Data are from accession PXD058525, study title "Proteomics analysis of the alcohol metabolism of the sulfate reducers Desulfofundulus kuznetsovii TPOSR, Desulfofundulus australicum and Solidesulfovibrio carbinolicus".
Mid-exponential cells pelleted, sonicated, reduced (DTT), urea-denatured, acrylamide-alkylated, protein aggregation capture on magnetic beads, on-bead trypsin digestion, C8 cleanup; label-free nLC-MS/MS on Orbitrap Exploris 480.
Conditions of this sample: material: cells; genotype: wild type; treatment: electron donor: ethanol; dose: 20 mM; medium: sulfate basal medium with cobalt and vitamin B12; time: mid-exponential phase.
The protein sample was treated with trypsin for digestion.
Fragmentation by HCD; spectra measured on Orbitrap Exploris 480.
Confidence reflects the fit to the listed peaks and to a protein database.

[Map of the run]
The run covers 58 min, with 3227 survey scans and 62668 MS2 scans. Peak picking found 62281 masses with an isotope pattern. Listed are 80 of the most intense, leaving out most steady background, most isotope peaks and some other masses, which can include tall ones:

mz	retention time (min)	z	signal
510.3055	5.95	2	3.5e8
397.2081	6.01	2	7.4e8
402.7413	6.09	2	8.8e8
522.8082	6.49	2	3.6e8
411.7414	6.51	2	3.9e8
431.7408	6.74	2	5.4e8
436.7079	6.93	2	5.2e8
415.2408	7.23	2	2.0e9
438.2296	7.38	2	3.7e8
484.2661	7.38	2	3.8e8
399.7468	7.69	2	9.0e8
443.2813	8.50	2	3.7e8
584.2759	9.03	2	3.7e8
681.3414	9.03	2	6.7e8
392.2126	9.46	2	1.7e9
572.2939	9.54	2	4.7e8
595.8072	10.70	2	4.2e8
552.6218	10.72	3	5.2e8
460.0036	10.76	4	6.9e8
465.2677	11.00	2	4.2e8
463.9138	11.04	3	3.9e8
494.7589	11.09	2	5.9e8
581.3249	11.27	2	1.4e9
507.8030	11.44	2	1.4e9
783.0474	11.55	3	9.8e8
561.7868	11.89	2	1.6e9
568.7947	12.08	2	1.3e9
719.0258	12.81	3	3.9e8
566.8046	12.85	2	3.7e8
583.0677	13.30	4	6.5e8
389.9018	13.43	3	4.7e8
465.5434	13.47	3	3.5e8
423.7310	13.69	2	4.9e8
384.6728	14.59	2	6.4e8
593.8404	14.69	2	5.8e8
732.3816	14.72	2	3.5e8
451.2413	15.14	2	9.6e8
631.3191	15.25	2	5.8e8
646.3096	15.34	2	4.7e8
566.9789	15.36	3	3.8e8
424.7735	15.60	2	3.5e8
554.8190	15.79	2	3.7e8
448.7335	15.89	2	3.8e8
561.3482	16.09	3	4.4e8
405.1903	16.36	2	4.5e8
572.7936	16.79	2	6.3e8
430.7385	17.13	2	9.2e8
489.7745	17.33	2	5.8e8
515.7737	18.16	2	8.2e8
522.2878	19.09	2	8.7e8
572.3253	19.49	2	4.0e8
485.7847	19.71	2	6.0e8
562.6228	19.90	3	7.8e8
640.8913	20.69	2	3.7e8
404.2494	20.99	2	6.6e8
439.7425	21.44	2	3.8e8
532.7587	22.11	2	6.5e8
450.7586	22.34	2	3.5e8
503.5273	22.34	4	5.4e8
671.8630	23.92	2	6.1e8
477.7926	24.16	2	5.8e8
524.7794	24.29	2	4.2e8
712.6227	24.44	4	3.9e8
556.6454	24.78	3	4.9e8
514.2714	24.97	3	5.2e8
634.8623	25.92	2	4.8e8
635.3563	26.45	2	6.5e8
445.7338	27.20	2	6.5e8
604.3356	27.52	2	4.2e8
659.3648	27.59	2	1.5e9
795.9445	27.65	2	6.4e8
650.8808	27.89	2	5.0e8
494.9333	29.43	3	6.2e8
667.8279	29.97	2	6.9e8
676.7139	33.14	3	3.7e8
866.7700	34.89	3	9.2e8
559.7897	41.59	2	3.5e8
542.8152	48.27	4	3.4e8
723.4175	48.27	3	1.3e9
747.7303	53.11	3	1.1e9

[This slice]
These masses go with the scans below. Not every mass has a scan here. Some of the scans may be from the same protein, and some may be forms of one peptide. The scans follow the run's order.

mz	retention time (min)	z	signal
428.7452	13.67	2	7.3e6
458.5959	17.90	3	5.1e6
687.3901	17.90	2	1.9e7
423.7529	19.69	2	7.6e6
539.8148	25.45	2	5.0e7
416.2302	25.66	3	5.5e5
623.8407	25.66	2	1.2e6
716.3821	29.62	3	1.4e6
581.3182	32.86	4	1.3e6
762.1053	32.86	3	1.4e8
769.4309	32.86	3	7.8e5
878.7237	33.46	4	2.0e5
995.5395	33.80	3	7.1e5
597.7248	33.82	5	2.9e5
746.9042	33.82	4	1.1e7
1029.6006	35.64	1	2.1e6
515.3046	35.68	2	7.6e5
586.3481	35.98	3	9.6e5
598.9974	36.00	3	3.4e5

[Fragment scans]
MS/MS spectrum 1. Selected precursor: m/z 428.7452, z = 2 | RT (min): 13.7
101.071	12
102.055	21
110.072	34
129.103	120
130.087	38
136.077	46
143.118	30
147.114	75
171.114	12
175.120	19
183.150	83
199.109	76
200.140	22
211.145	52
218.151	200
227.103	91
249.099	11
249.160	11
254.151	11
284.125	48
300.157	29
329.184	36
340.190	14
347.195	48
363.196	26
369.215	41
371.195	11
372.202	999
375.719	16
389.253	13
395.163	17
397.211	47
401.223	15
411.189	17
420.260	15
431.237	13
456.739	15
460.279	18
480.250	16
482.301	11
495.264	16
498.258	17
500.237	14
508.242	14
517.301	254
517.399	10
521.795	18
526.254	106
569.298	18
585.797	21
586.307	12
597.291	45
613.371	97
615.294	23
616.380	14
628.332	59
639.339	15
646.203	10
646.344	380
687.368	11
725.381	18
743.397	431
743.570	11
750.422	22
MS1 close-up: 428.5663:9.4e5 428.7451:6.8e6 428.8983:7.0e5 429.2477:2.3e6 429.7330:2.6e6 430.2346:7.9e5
Annotation:
- 147.114: y1
- 218.151: y2
- 347.195: y3
- 460.279: y4
- 517.301: y5
- 646.344: y6
- 743.397: y7
- 372.202: y7 2+
- 211.145: b2
- 340.190: b3
- 397.211: b4
- 639.339: b6
- 129.103: y1-H2O
- 130.087: y1-NH3
- 200.140: y2-H2O
- 329.184: y3-H2O
- 628.332: y6-H2O
- 725.381: y7-H2O
- 363.196: y7-H2O 2+
- 183.150: a2
- 369.215: a4
- 143.118: int(GI-CO)
- 171.114: int(GI)
- 199.109: int(PE-CO)
- 227.103: int(PE)
- 284.125: int(PEG)
- 300.157: int(EGI)
- 371.195: int(GIEA)
- 526.254: int(PEGIE)
- 597.291: int(PEGIEA)
- 102.055: imm(E)
Top hit: LPEGIEAK
Assignment confidence: 0.99

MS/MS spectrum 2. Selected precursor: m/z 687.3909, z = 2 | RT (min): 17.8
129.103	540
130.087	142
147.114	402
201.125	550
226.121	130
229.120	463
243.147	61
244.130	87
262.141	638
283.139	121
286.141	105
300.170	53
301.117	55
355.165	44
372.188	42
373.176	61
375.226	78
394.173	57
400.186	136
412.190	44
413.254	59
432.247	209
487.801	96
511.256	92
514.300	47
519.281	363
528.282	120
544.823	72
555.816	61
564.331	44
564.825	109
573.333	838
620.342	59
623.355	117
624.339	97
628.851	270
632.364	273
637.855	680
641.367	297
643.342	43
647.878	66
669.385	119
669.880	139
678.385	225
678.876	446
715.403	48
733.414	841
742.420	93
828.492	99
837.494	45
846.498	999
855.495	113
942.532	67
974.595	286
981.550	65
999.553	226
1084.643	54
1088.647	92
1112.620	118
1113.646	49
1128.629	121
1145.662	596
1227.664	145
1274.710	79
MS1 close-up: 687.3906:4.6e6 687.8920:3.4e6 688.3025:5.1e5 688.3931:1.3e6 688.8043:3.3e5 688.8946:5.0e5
Annotation:
- 147.114: y1
- 262.141: y2
- 375.226: y3
- 432.247: y4
- 519.281: y5
- 632.364: y6
- 733.414: y7
- 846.498: y8
- 974.595: y9
- 487.801: y9 2+
- 1088.647: y10
- 544.823: y10 2+
- 1145.662: y11
- 573.333: y11 2+
- 1274.710: y12
- 637.855: y12 2+
- 229.120: b2
- 286.141: b3
- 400.186: b4
- 528.282: b5
- 641.367: b6
- 742.420: b7
- 855.495: b8
- 942.532: b9
- 999.553: b10
- 1227.664: b12
- 129.103: y1-H2O
- 130.087: y1-NH3
- 244.130: y2-H2O
- 715.403: y7-H2O
- 828.492: y8-H2O
- 1128.629: y11-NH3
- 564.331: y11-H2O 2+
- 564.825: y11-NH3 2+
- 628.851: y12-H2O 2+
- 511.256: b5-NH3
- 623.355: b6-H2O
- 624.339: b6-NH3
- 837.494: b8-H2O
- 981.550: b10-H2O
- 201.125: a2
- 372.188: a4
- 678.385: prec-H2O 2+
- 678.876: prec-NH3 2+
- 243.147: int(NK)
- 300.170: int(GNK)
- 301.117: int(EGN)
- 373.176: int(SGID)
- 413.254: int(GNKL)
Top hit: VEGNKLTLSGIDK
Assignment confidence: 0.99

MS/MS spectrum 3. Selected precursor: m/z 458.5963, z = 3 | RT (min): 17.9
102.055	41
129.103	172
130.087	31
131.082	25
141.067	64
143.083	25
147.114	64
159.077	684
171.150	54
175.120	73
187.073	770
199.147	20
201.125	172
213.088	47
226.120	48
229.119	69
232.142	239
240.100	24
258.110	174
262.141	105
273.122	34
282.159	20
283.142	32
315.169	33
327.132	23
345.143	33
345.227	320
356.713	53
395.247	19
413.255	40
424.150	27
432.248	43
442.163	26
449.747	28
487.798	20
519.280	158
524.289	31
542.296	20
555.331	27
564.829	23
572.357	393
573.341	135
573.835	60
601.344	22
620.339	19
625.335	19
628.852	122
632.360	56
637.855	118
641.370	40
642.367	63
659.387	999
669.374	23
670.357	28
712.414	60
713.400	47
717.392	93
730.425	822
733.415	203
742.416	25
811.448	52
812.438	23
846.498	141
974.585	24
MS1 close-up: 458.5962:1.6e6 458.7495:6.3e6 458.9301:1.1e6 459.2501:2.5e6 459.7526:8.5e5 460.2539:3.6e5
The same neutral mass as scan 2, in a different charge state and at about the same time. Recurring here: that scan's y5, y6, y7, y8, y9, y9 2+, y11 2+ and y12 2+.
Annotation:
- 147.114: y1
- 262.141: y2
- 432.248: y4
- 519.280: y5
- 632.360: y6
- 733.415: y7
- 846.498: y8
- 974.585: y9
- 487.798: y9 2+
- 573.341: y11 2+
- 637.855: y12 2+
- 229.119: b2
- 641.370: b6
- 742.416: b7
- 129.103: y1-H2O
- 130.087: y1-NH3
- 628.852: y12-H2O 2+
- 201.125: a2
- 413.255: int(GNKL)
- 102.055: imm(E)
Top hit: VEGNKLTLSGIDK
Assignment confidence: 0.99
Apparently also in the isolation window: DAASNLIGR [z=2] - y1 175.120, b2 187.073, y2 232.142, b3 258.110, b4 345.143, y3 345.227, y5 572.357, y6 659.387, y7 730.425

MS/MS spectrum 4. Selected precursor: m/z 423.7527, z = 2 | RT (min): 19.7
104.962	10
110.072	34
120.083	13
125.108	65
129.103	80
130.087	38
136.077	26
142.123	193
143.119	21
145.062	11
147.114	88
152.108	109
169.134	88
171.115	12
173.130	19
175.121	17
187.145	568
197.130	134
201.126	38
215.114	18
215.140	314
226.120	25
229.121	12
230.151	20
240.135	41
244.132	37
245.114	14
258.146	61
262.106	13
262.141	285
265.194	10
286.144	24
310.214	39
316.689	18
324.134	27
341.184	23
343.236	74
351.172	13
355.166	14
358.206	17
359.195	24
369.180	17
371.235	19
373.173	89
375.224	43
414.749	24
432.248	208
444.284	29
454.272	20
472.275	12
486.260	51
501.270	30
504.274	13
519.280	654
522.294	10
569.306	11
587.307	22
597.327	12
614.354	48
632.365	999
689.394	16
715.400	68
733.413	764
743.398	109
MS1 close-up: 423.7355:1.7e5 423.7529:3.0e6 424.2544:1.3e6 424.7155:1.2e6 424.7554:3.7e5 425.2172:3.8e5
Compared with scan 3, this peptide measures about 527.28 Da lighter. Recurring here: that scan's y1, y2, y4, y5, y6 and y7. Shifted by that mass: that scan's b7 to 215.140 (b2 here).
Annotation:
- 147.114: y1
- 262.141: y2
- 375.224: y3
- 432.248: y4
- 519.280: y5
- 632.365: y6
- 316.689: y6 2+
- 733.413: y7
- 215.140: b2
- 472.275: b5
- 129.103: y1-H2O
- 130.087: y1-NH3
- 244.132: y2-H2O
- 245.114: y2-NH3
- 501.270: y5-H2O
- 614.354: y6-H2O
- 715.400: y7-H2O
- 358.206: y7-H2O 2+
- 197.130: b2-H2O
- 310.214: b3-H2O
- 454.272: b5-H2O
- 187.145: a2
- 444.284: a5
- 414.749: prec-H2O 2+
- 143.119: int(GI-CO)
- 145.062: int(SG)
- 171.115: int(GI)
- 173.130: int(LS-CO)
- 201.126: int(LS)
- 229.121: int(ID)
- 240.135: int(LSG-H2O)
- 258.146: int(LSG)
- 286.144: int(GID)
- 359.195: int(TLSG)
- 373.173: int(SGID)
Top hit: LTLSGIDK
Assignment confidence: 0.99

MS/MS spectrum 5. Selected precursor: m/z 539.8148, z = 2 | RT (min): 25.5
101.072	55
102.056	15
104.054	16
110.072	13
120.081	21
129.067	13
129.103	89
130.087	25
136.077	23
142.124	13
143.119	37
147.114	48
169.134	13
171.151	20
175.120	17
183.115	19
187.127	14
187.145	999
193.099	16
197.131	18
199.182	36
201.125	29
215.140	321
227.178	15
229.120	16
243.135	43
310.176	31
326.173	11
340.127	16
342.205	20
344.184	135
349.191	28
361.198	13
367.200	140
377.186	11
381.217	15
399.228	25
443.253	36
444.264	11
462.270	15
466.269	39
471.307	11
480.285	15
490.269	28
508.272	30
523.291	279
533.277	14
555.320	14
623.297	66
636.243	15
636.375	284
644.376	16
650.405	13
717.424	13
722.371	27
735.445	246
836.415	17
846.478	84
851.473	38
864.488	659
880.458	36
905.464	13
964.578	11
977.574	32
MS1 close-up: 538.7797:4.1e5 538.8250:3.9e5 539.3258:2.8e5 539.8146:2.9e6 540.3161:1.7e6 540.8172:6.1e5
Annotation:
- 147.114: y1
- 310.176: y2
- 367.200: y3
- 466.269: y4
- 523.291: y5
- 636.375: y6
- 735.445: y7
- 864.488: y8
- 977.574: y9
- 215.140: b2
- 344.184: b3
- 443.253: b4
- 129.103: y1-H2O
- 130.087: y1-NH3
- 349.191: y3-H2O
- 846.478: y8-H2O
- 480.285: y9-H2O 2+
- 197.131: b2-H2O
- 326.173: b3-H2O
- 187.145: a2
- 201.125: int(EV-CO)
- 229.120: int(EV)
- 243.135: int(LE)
- 342.205: int(LEV)
- 377.186: int(GVGY)
- 399.228: int(EVIG)
- 102.056: imm(E)
- 136.077: imm(Y)
Top hit: TLEVIGVGYK
Assignment confidence: 0.99

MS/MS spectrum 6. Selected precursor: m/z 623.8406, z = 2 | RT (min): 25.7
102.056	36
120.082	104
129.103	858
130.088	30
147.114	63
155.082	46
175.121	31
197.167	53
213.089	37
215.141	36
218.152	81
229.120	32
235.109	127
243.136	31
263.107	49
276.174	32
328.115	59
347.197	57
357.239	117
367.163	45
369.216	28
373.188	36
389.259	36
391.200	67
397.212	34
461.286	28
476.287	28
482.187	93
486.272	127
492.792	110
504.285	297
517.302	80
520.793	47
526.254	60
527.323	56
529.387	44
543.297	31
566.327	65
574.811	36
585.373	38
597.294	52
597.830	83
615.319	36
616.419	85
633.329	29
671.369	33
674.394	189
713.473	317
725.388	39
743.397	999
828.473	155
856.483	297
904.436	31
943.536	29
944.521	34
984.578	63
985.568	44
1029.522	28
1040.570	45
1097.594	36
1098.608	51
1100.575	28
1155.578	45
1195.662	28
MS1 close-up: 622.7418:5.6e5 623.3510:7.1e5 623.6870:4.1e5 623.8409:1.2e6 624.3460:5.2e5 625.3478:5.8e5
Relative to scan 1, the neutral mass is about 390.19 Da heavier. Shared peaks include that scan's y1, y2, y3, y5 and y7. Moved by the same mass: that scan's b6 to 1029.522 (b9 here).
Annotation:
- 147.114: y1
- 218.152: y2
- 347.197: y3
- 517.302: y5
- 743.397: y7
- 856.483: y8
- 984.578: y9
- 492.792: y9 2+
- 566.327: y10 2+
- 263.107: b2
- 391.200: b3
- 504.285: b4
- 1029.522: b9
- 1100.575: b10
- 129.103: y1-H2O
- 130.088: y1-NH3
- 725.388: y7-H2O
- 373.188: b3-H2O
- 486.272: b4-H2O
- 235.109: a2
- 476.287: a4
- 215.141: int(IE-CO)
- 243.136: int(IE)
- 276.174: int(FK)
- 389.259: int(FKL)
- 397.212: int(LPEG)
- 526.254: int(PEGIE)
- 597.294: int(PEGIEA)
- 102.056: imm(E)
- 120.082: imm(F)
Top hit: DFKLPEGIEAK
Assignment confidence: 0.99

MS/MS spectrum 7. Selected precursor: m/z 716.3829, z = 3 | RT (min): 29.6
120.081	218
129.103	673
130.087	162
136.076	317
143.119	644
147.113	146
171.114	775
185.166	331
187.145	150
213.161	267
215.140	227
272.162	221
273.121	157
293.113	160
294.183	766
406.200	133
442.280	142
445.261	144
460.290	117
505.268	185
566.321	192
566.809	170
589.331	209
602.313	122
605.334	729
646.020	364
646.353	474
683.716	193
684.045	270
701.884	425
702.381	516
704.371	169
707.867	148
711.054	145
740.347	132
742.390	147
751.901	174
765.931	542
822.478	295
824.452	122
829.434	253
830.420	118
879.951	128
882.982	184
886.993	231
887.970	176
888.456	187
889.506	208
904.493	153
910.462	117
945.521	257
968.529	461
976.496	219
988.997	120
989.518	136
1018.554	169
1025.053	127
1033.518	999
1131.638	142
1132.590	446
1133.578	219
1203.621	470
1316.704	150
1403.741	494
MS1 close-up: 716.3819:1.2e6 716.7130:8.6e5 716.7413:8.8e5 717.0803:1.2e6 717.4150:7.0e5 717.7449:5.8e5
Annotation:
- 147.113: y1
- 294.183: y2
- 605.334: y5
- 742.390: y6
- 829.434: y7
- 976.496: y8
- 1033.518: y9
- 1132.590: y10
- 1203.621: y11
- 602.313: y11 2+
- 1316.704: y12
- 1403.741: y13
- 702.381: y13 2+
- 751.901: y14 2+
- 887.970: y17 2+
- 171.114: b2
- 272.162: b3
- 129.103: y1-H2O
- 130.087: y1-NH3
- 143.119: a2
- 273.121: int(TGN)
- 120.081: imm(F)
Top hit: VATTGNTVSLAVGFSHPVDFK
Assignment confidence: 0.99
Apparently also in the isolation window: VLYEIKGVDIETAKEALTR [z=3] - b2 213.161, y4 460.290, b4 505.268, y5 589.331, y9 1018.554, y10 1131.638

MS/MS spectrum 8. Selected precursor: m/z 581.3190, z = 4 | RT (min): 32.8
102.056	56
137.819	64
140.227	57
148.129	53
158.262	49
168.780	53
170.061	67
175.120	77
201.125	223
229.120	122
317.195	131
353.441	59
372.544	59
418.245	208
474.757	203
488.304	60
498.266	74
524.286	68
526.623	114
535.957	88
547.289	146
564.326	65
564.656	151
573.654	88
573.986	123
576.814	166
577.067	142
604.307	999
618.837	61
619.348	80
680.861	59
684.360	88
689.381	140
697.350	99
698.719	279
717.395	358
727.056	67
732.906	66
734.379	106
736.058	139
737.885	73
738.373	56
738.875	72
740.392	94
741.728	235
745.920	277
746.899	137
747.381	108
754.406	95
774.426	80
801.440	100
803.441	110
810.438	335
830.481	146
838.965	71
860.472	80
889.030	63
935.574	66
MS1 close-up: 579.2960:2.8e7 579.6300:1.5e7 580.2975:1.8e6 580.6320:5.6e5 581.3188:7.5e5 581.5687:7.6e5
Annotation:
- 175.120: y1
- 317.195: y3
- 418.245: y4
- 547.289: y5
- 604.307: y6
- 717.395: y7
- 830.481: y8
- 734.379: y14 2+
- 698.719: y20 3+
- 741.728: y21 3+
- 229.120: b2
- 697.350: b13 2+
- 746.899: b14 2+
- 498.266: b14 3+
- 803.441: b15 2+
- 535.957: b15 3+
- 573.654: b16 3+
- 737.885: b14-H2O 2+
- 738.373: b14-NH3 2+
- 201.125: a2
- 576.814: prec-H2O 4+
- 577.067: prec-NH3 4+
- 102.056: imm(E)
- 573.986: b16 3+ 13C
- 738.875: b14-NH3 2+ 13C
Top hit: VEGNKLTLSGIDKVLLGETAAR with a calcium ion in place of two protons (+37.947 Da); the site is not settled
Assignment confidence: 0.90

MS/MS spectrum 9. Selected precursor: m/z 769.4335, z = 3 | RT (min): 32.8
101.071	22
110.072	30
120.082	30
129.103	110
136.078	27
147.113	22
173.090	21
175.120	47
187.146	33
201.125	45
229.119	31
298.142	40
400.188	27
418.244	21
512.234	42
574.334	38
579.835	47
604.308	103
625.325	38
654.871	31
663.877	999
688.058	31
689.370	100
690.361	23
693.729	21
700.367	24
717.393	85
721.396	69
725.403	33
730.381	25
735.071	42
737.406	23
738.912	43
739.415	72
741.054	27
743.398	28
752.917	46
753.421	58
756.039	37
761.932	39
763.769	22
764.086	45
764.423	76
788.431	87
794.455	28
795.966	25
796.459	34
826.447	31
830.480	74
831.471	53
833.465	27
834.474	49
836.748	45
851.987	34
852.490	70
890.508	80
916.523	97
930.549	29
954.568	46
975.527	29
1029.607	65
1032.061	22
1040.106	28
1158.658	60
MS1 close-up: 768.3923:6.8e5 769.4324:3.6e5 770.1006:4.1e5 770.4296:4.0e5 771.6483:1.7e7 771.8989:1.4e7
Annotation:
- 175.120: y1
- 418.244: y4
- 604.308: y6
- 717.393: y7
- 830.480: y8
- 833.465: y16 2+
- 229.119: b2
- 400.188: b4
- 625.325: b12 2+
- 689.370: b13 2+
- 738.912: b14 2+
- 851.987: b16 2+
- 700.367: y7-NH3
- 201.125: a2
- 763.769: prec-NH3 3+
- 739.415: b14 2+ 13C
Top hit: VEGNKLTLSGIDKVLLGETAAR, carrying a sodium ion in place of a proton (+21.982 Da) at an undetermined site
Assignment confidence: 0.40

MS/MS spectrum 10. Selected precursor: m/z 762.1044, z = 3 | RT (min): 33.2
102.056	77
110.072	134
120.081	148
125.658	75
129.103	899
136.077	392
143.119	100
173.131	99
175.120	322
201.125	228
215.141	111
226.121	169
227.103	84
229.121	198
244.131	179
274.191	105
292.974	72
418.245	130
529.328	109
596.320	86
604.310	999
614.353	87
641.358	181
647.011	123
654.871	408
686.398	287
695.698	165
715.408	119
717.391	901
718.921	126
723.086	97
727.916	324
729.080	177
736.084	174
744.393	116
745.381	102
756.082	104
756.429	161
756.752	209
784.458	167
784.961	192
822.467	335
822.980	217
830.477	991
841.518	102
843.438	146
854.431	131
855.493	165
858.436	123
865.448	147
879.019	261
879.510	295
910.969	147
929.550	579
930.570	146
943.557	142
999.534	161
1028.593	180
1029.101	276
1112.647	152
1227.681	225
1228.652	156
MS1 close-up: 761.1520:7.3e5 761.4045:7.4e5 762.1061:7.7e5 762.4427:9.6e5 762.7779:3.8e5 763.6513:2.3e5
Compared with scan 8, the neutral mass is about 37.96 Da lighter. Recurring here: that scan's b2, y1, y4, y6, y7 and y8. Shifted by that mass, divided by the ion's charge: that scan's b14 2+ to 727.916, b15 2+ to 784.458, y14 2+ to 715.408, y21 3+ to 729.080.
Annotation:
- 175.120: y1
- 418.245: y4
- 604.310: y6
- 717.391: y7
- 830.477: y8
- 929.550: y9
- 529.328: y10 2+
- 715.408: y14 2+
- 822.467: y16 2+
- 879.019: y17 2+
- 1028.593: y20 2+
- 729.080: y21 3+
- 229.121: b2
- 641.358: b6
- 855.493: b8
- 999.534: b10
- 1112.647: b11
- 1227.681: b12
- 727.916: b14 2+
- 784.458: b15 2+
- 718.921: b14-H2O 2+
- 201.125: a2
- 756.429: prec-NH3 3+
- 215.141: int(LT)
- 244.131: int(DK)
- 102.056: imm(E)
- 784.961: b15 2+ 13C
- 1029.101: y20 2+ 13C
Top hit: VEGNKLTLSGIDKVLLGETAAR
Assignment confidence: 0.99

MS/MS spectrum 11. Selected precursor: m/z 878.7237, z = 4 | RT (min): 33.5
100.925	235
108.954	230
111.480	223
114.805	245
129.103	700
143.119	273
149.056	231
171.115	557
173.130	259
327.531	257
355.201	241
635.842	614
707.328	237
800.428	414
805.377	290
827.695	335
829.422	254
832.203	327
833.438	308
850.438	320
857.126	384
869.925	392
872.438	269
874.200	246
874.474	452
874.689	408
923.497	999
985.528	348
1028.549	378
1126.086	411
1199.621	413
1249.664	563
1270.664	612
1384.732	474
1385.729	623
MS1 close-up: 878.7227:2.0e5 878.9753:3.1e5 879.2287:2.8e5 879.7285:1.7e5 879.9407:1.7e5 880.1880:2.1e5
Annotation:
- 874.474: y8
- 1270.664: y12
- 635.842: y12 2+
- 985.528: y18 2+
- 1199.621: y22 2+
- 1384.732: y26 2+
- 923.497: y26 3+
- 171.115: b2
- 129.103: y1-H2O
- 355.201: b4-H2O
- 143.119: a2
- 874.200: prec-H2O 4+
Top hit: VATTGNTVSLAVGFSHPVDFKLPEGIEAKVEGNK
Assignment confidence: 0.60

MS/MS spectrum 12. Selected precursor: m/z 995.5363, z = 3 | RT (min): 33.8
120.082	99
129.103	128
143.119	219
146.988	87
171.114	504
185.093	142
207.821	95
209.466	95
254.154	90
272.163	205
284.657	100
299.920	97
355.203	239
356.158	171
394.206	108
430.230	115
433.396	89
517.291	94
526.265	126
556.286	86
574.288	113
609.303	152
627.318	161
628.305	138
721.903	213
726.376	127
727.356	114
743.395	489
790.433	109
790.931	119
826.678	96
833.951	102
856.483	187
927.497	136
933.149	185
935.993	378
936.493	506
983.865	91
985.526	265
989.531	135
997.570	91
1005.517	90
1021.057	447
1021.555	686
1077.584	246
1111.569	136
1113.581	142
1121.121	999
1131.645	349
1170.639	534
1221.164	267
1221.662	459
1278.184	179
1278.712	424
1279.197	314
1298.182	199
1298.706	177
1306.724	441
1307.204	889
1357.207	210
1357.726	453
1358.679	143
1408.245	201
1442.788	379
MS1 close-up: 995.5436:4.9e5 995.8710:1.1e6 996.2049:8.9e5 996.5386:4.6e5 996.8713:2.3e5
Compared with scan 7, the neutral mass is about 837.46 Da heavier. Shared peaks include that scan's b2 and b3. Shifted by that mass, divided by the ion's charge: that scan's y2 to 1131.645 (y10 here), y5 to 1442.788 (y13 here), y11 2+ to 1021.057 (y19 2+ here), y13 2+ to 1121.121 (y21 2+ here), y14 2+ to 1170.639 (y22 2+ here).
Annotation:
- 743.395: y7
- 856.483: y8
- 1131.645: y10
- 1442.788: y13
- 721.903: y13 2+
- 790.433: y14 2+
- 833.951: y15 2+
- 935.993: y17 2+
- 985.526: y18 2+
- 1021.057: y19 2+
- 1077.584: y20 2+
- 1121.121: y21 2+
- 1170.639: y22 2+
- 1221.164: y23 2+
- 1278.184: y24 2+
- 1357.207: y26 2+
- 171.114: b2
- 272.163: b3
- 430.230: b5
- 129.103: y1-H2O
- 1298.182: y25-NH3 2+
- 254.154: b3-H2O
- 355.203: b4-H2O
- 526.265: b6-H2O
- 627.318: b7-H2O
- 628.305: b7-NH3
- 726.376: b8-H2O
- 727.356: b8-NH3
- 143.119: a2
- 989.531: prec-H2O 3+
- 120.082: imm(F)
- 790.931: y14 2+ 13C
- 936.493: y17 2+ 13C
- 1021.555: y19 2+ 13C
- 1221.662: y23 2+ 13C
Top hit: VATTGNTVSLAVGFSHPVDFKLPEGIEAK
Assignment confidence: 0.99

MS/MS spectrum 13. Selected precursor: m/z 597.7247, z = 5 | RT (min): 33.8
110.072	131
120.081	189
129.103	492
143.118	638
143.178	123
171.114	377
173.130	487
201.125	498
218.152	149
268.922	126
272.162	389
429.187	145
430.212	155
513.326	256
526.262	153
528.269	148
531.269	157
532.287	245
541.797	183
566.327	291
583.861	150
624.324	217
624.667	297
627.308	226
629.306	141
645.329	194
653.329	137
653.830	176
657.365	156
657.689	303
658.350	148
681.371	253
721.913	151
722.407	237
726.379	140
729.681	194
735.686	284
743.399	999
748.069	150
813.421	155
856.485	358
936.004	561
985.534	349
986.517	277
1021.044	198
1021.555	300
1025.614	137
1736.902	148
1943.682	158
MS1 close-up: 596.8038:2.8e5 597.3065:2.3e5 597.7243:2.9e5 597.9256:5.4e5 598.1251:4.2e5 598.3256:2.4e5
The same neutral mass as scan 12, at another charge and at about the same time. The peaks in common include that scan's b2, b3, y7, y8, y13 2+, y17 2+, y18 2+ and y19 2+.
Annotation:
- 218.152: y2
- 743.399: y7
- 856.485: y8
- 566.327: y10 2+
- 721.913: y13 2+
- 936.004: y17 2+
- 624.324: y17 3+
- 985.534: y18 2+
- 657.365: y18 3+
- 1021.044: y19 2+
- 171.114: b2
- 272.162: b3
- 645.329: b7
- 748.069: b22 3+
- 129.103: y1-H2O
- 201.125: y2-NH3
- 629.306: y6-NH3
- 526.262: b6-H2O
- 627.308: b7-H2O
- 726.379: b8-H2O
- 813.421: b9-H2O
- 143.118: a2
- 110.072: imm(H)
- 120.081: imm(F)
Top hit: VATTGNTVSLAVGFSHPVDFKLPEGIEAK
Assignment confidence: 0.90

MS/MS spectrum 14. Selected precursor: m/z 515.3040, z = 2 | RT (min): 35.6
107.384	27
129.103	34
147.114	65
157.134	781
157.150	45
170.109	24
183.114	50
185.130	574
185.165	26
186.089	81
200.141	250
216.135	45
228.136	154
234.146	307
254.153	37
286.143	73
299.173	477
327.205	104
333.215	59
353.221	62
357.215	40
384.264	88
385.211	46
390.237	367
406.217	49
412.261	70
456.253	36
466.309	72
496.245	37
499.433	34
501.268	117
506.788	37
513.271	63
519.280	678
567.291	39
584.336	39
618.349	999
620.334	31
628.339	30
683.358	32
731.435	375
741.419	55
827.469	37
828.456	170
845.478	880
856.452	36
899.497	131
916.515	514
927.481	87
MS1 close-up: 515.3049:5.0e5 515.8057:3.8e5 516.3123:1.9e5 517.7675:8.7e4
Annotation:
- 147.114: y1
- 234.146: y2
- 333.215: y3
- 390.237: y4
- 519.280: y5
- 618.349: y6
- 731.435: y7
- 845.478: y8
- 916.515: y9
- 185.130: b2
- 299.173: b3
- 412.261: b4
- 129.103: y1-H2O
- 216.135: y2-H2O
- 501.268: y5-H2O
- 357.215: y7-H2O 2+
- 827.469: y8-H2O
- 828.456: y8-NH3
- 899.497: y9-NH3
- 157.134: a2
- 384.264: a4
- 506.788: prec-NH3 2+
- 186.089: int(AN)
- 200.141: int(NL-CO)
- 228.136: int(NL)
- 286.143: int(VEG)
- 327.205: int(NLV)
- 385.211: int(VEGV)
Top hit: LANLVEGVSK
Assignment confidence: 0.99

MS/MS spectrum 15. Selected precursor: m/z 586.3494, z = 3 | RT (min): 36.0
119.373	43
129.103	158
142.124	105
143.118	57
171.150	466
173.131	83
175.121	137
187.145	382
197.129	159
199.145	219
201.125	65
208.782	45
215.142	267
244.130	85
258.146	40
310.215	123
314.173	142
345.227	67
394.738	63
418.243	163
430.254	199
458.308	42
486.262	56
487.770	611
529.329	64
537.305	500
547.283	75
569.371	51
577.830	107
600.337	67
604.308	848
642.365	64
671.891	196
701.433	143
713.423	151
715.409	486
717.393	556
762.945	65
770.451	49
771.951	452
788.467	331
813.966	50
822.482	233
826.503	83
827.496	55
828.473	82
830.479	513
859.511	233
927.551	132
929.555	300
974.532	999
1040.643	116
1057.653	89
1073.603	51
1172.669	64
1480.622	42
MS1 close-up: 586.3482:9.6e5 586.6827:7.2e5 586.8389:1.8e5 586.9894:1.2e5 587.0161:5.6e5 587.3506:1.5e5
Against scan 10, this peptide measures about 527.27 Da lighter. Recurring here: that scan's y4, y6, y7, y8, y9, y10 2+, y14 2+ and y16 2+.
Annotation:
- 175.121: y1
- 418.243: y4
- 547.283: y5
- 604.308: y6
- 717.393: y7
- 830.479: y8
- 929.555: y9
- 1057.653: y10
- 529.329: y10 2+
- 1172.669: y11
- 671.891: y13 2+
- 715.409: y14 2+
- 771.951: y15 2+
- 822.482: y16 2+
- 215.142: b2
- 927.551: b9
- 1040.643: b10
- 577.830: y11-H2O 2+
- 762.945: y15-H2O 2+
- 813.966: y16-NH3 2+
- 197.129: b2-H2O
- 310.215: b3-H2O
- 187.145: a2
- 173.131: int(LS-CO)
- 201.125: int(LS)
- 244.130: int(DK)
- 258.146: int(LSG)
Top hit: LTLSGIDKVLLGETAAR
Assignment confidence: 0.99

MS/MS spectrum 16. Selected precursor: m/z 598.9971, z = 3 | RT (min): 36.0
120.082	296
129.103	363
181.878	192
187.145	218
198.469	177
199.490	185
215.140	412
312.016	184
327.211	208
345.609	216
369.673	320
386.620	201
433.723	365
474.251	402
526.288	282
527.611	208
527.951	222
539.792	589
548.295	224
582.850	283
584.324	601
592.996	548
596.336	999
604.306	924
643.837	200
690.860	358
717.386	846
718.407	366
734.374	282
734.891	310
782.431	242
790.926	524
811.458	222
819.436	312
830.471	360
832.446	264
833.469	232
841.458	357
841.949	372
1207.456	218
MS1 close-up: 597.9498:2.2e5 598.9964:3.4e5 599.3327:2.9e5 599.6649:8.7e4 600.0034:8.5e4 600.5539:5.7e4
Relative to scan 15, the neutral mass is about 37.94 Da heavier. The peaks in common include that scan's b2, y6, y7 and y8. Shifted by that mass, divided by the ion's charge: scan 15's y13 2+ to 690.860, y14 2+ to 734.374, y15 2+ to 790.926, y16 2+ to 841.458.
Annotation:
- 604.306: y6
- 717.386: y7
- 830.471: y8
- 690.860: y13 2+
- 734.374: y14 2+
- 790.926: y15 2+
- 527.611: y15 3+
- 841.458: y16 2+
- 215.140: b2
- 433.723: b8 2+
- 539.792: b10 2+
- 596.336: b11 2+
- 832.446: y16-H2O 2+
- 474.251: b9-H2O 2+
- 187.145: a2
- 592.996: prec-H2O 3+
- 527.951: y15 3+ 13C
Top hit: LTLSGIDKVLLGETAAR + a calcium ion in place of two protons (+37.947 Da) (site open)
Assignment confidence: 0.90

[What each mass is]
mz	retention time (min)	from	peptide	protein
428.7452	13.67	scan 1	LPEGIEAK	rplF
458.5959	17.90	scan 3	VEGNKLTLSGIDK	rplF
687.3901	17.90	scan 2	VEGNKLTLSGIDK	rplF
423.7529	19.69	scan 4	LTLSGIDK	rplF
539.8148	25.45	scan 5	TLEVIGVGYK	rplF
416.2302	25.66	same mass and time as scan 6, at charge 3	DFKLPEGIEAK	rplF
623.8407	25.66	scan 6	DFKLPEGIEAK	rplF
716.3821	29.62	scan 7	VATTGNTVSLAVGFSHPVDFK	rplF
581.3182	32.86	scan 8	VEGNKLTLSGIDKVLLGETAAR with a calcium ion in place of two protons (+37.947 Da); the site is not settled	rplF
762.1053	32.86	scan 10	VEGNKLTLSGIDKVLLGETAAR	rplF
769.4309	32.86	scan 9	VEGNKLTLSGIDKVLLGETAAR and a sodium ion in place of a proton (+21.982 Da), position not fixed by the fragments (only a guess)	rplF, if the peptide is right
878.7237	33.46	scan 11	VATTGNTVSLAVGFSHPVDFKLPEGIEAKVEGNK (uncertain)	rplF, if the peptide is right
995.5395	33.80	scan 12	VATTGNTVSLAVGFSHPVDFKLPEGIEAK	rplF
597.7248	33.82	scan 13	VATTGNTVSLAVGFSHPVDFKLPEGIEAK	rplF
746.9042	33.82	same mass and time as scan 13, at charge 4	VATTGNTVSLAVGFSHPVDFKLPEGIEAK	rplF
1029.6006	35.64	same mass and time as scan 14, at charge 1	LANLVEGVSK	rplF
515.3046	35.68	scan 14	LANLVEGVSK	rplF
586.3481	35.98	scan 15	LTLSGIDKVLLGETAAR	rplF
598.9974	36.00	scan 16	LTLSGIDKVLLGETAAR + a calcium ion in place of two protons (+37.947 Da) (site open)	rplF

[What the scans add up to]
- Scans 1, 2, 3, 4, 5, 6, 7, 8, 10, 12, 13, 14, 15 and 16: 10 peptides of Large ribosomal subunit protein uL6 (rplF, A0A4P6HSQ8, Solidesulfovibrio carbinolicus). These scans cover residues 72-81 and 86-146 of its 179 residues. Scans 9 and 11 may belong here too.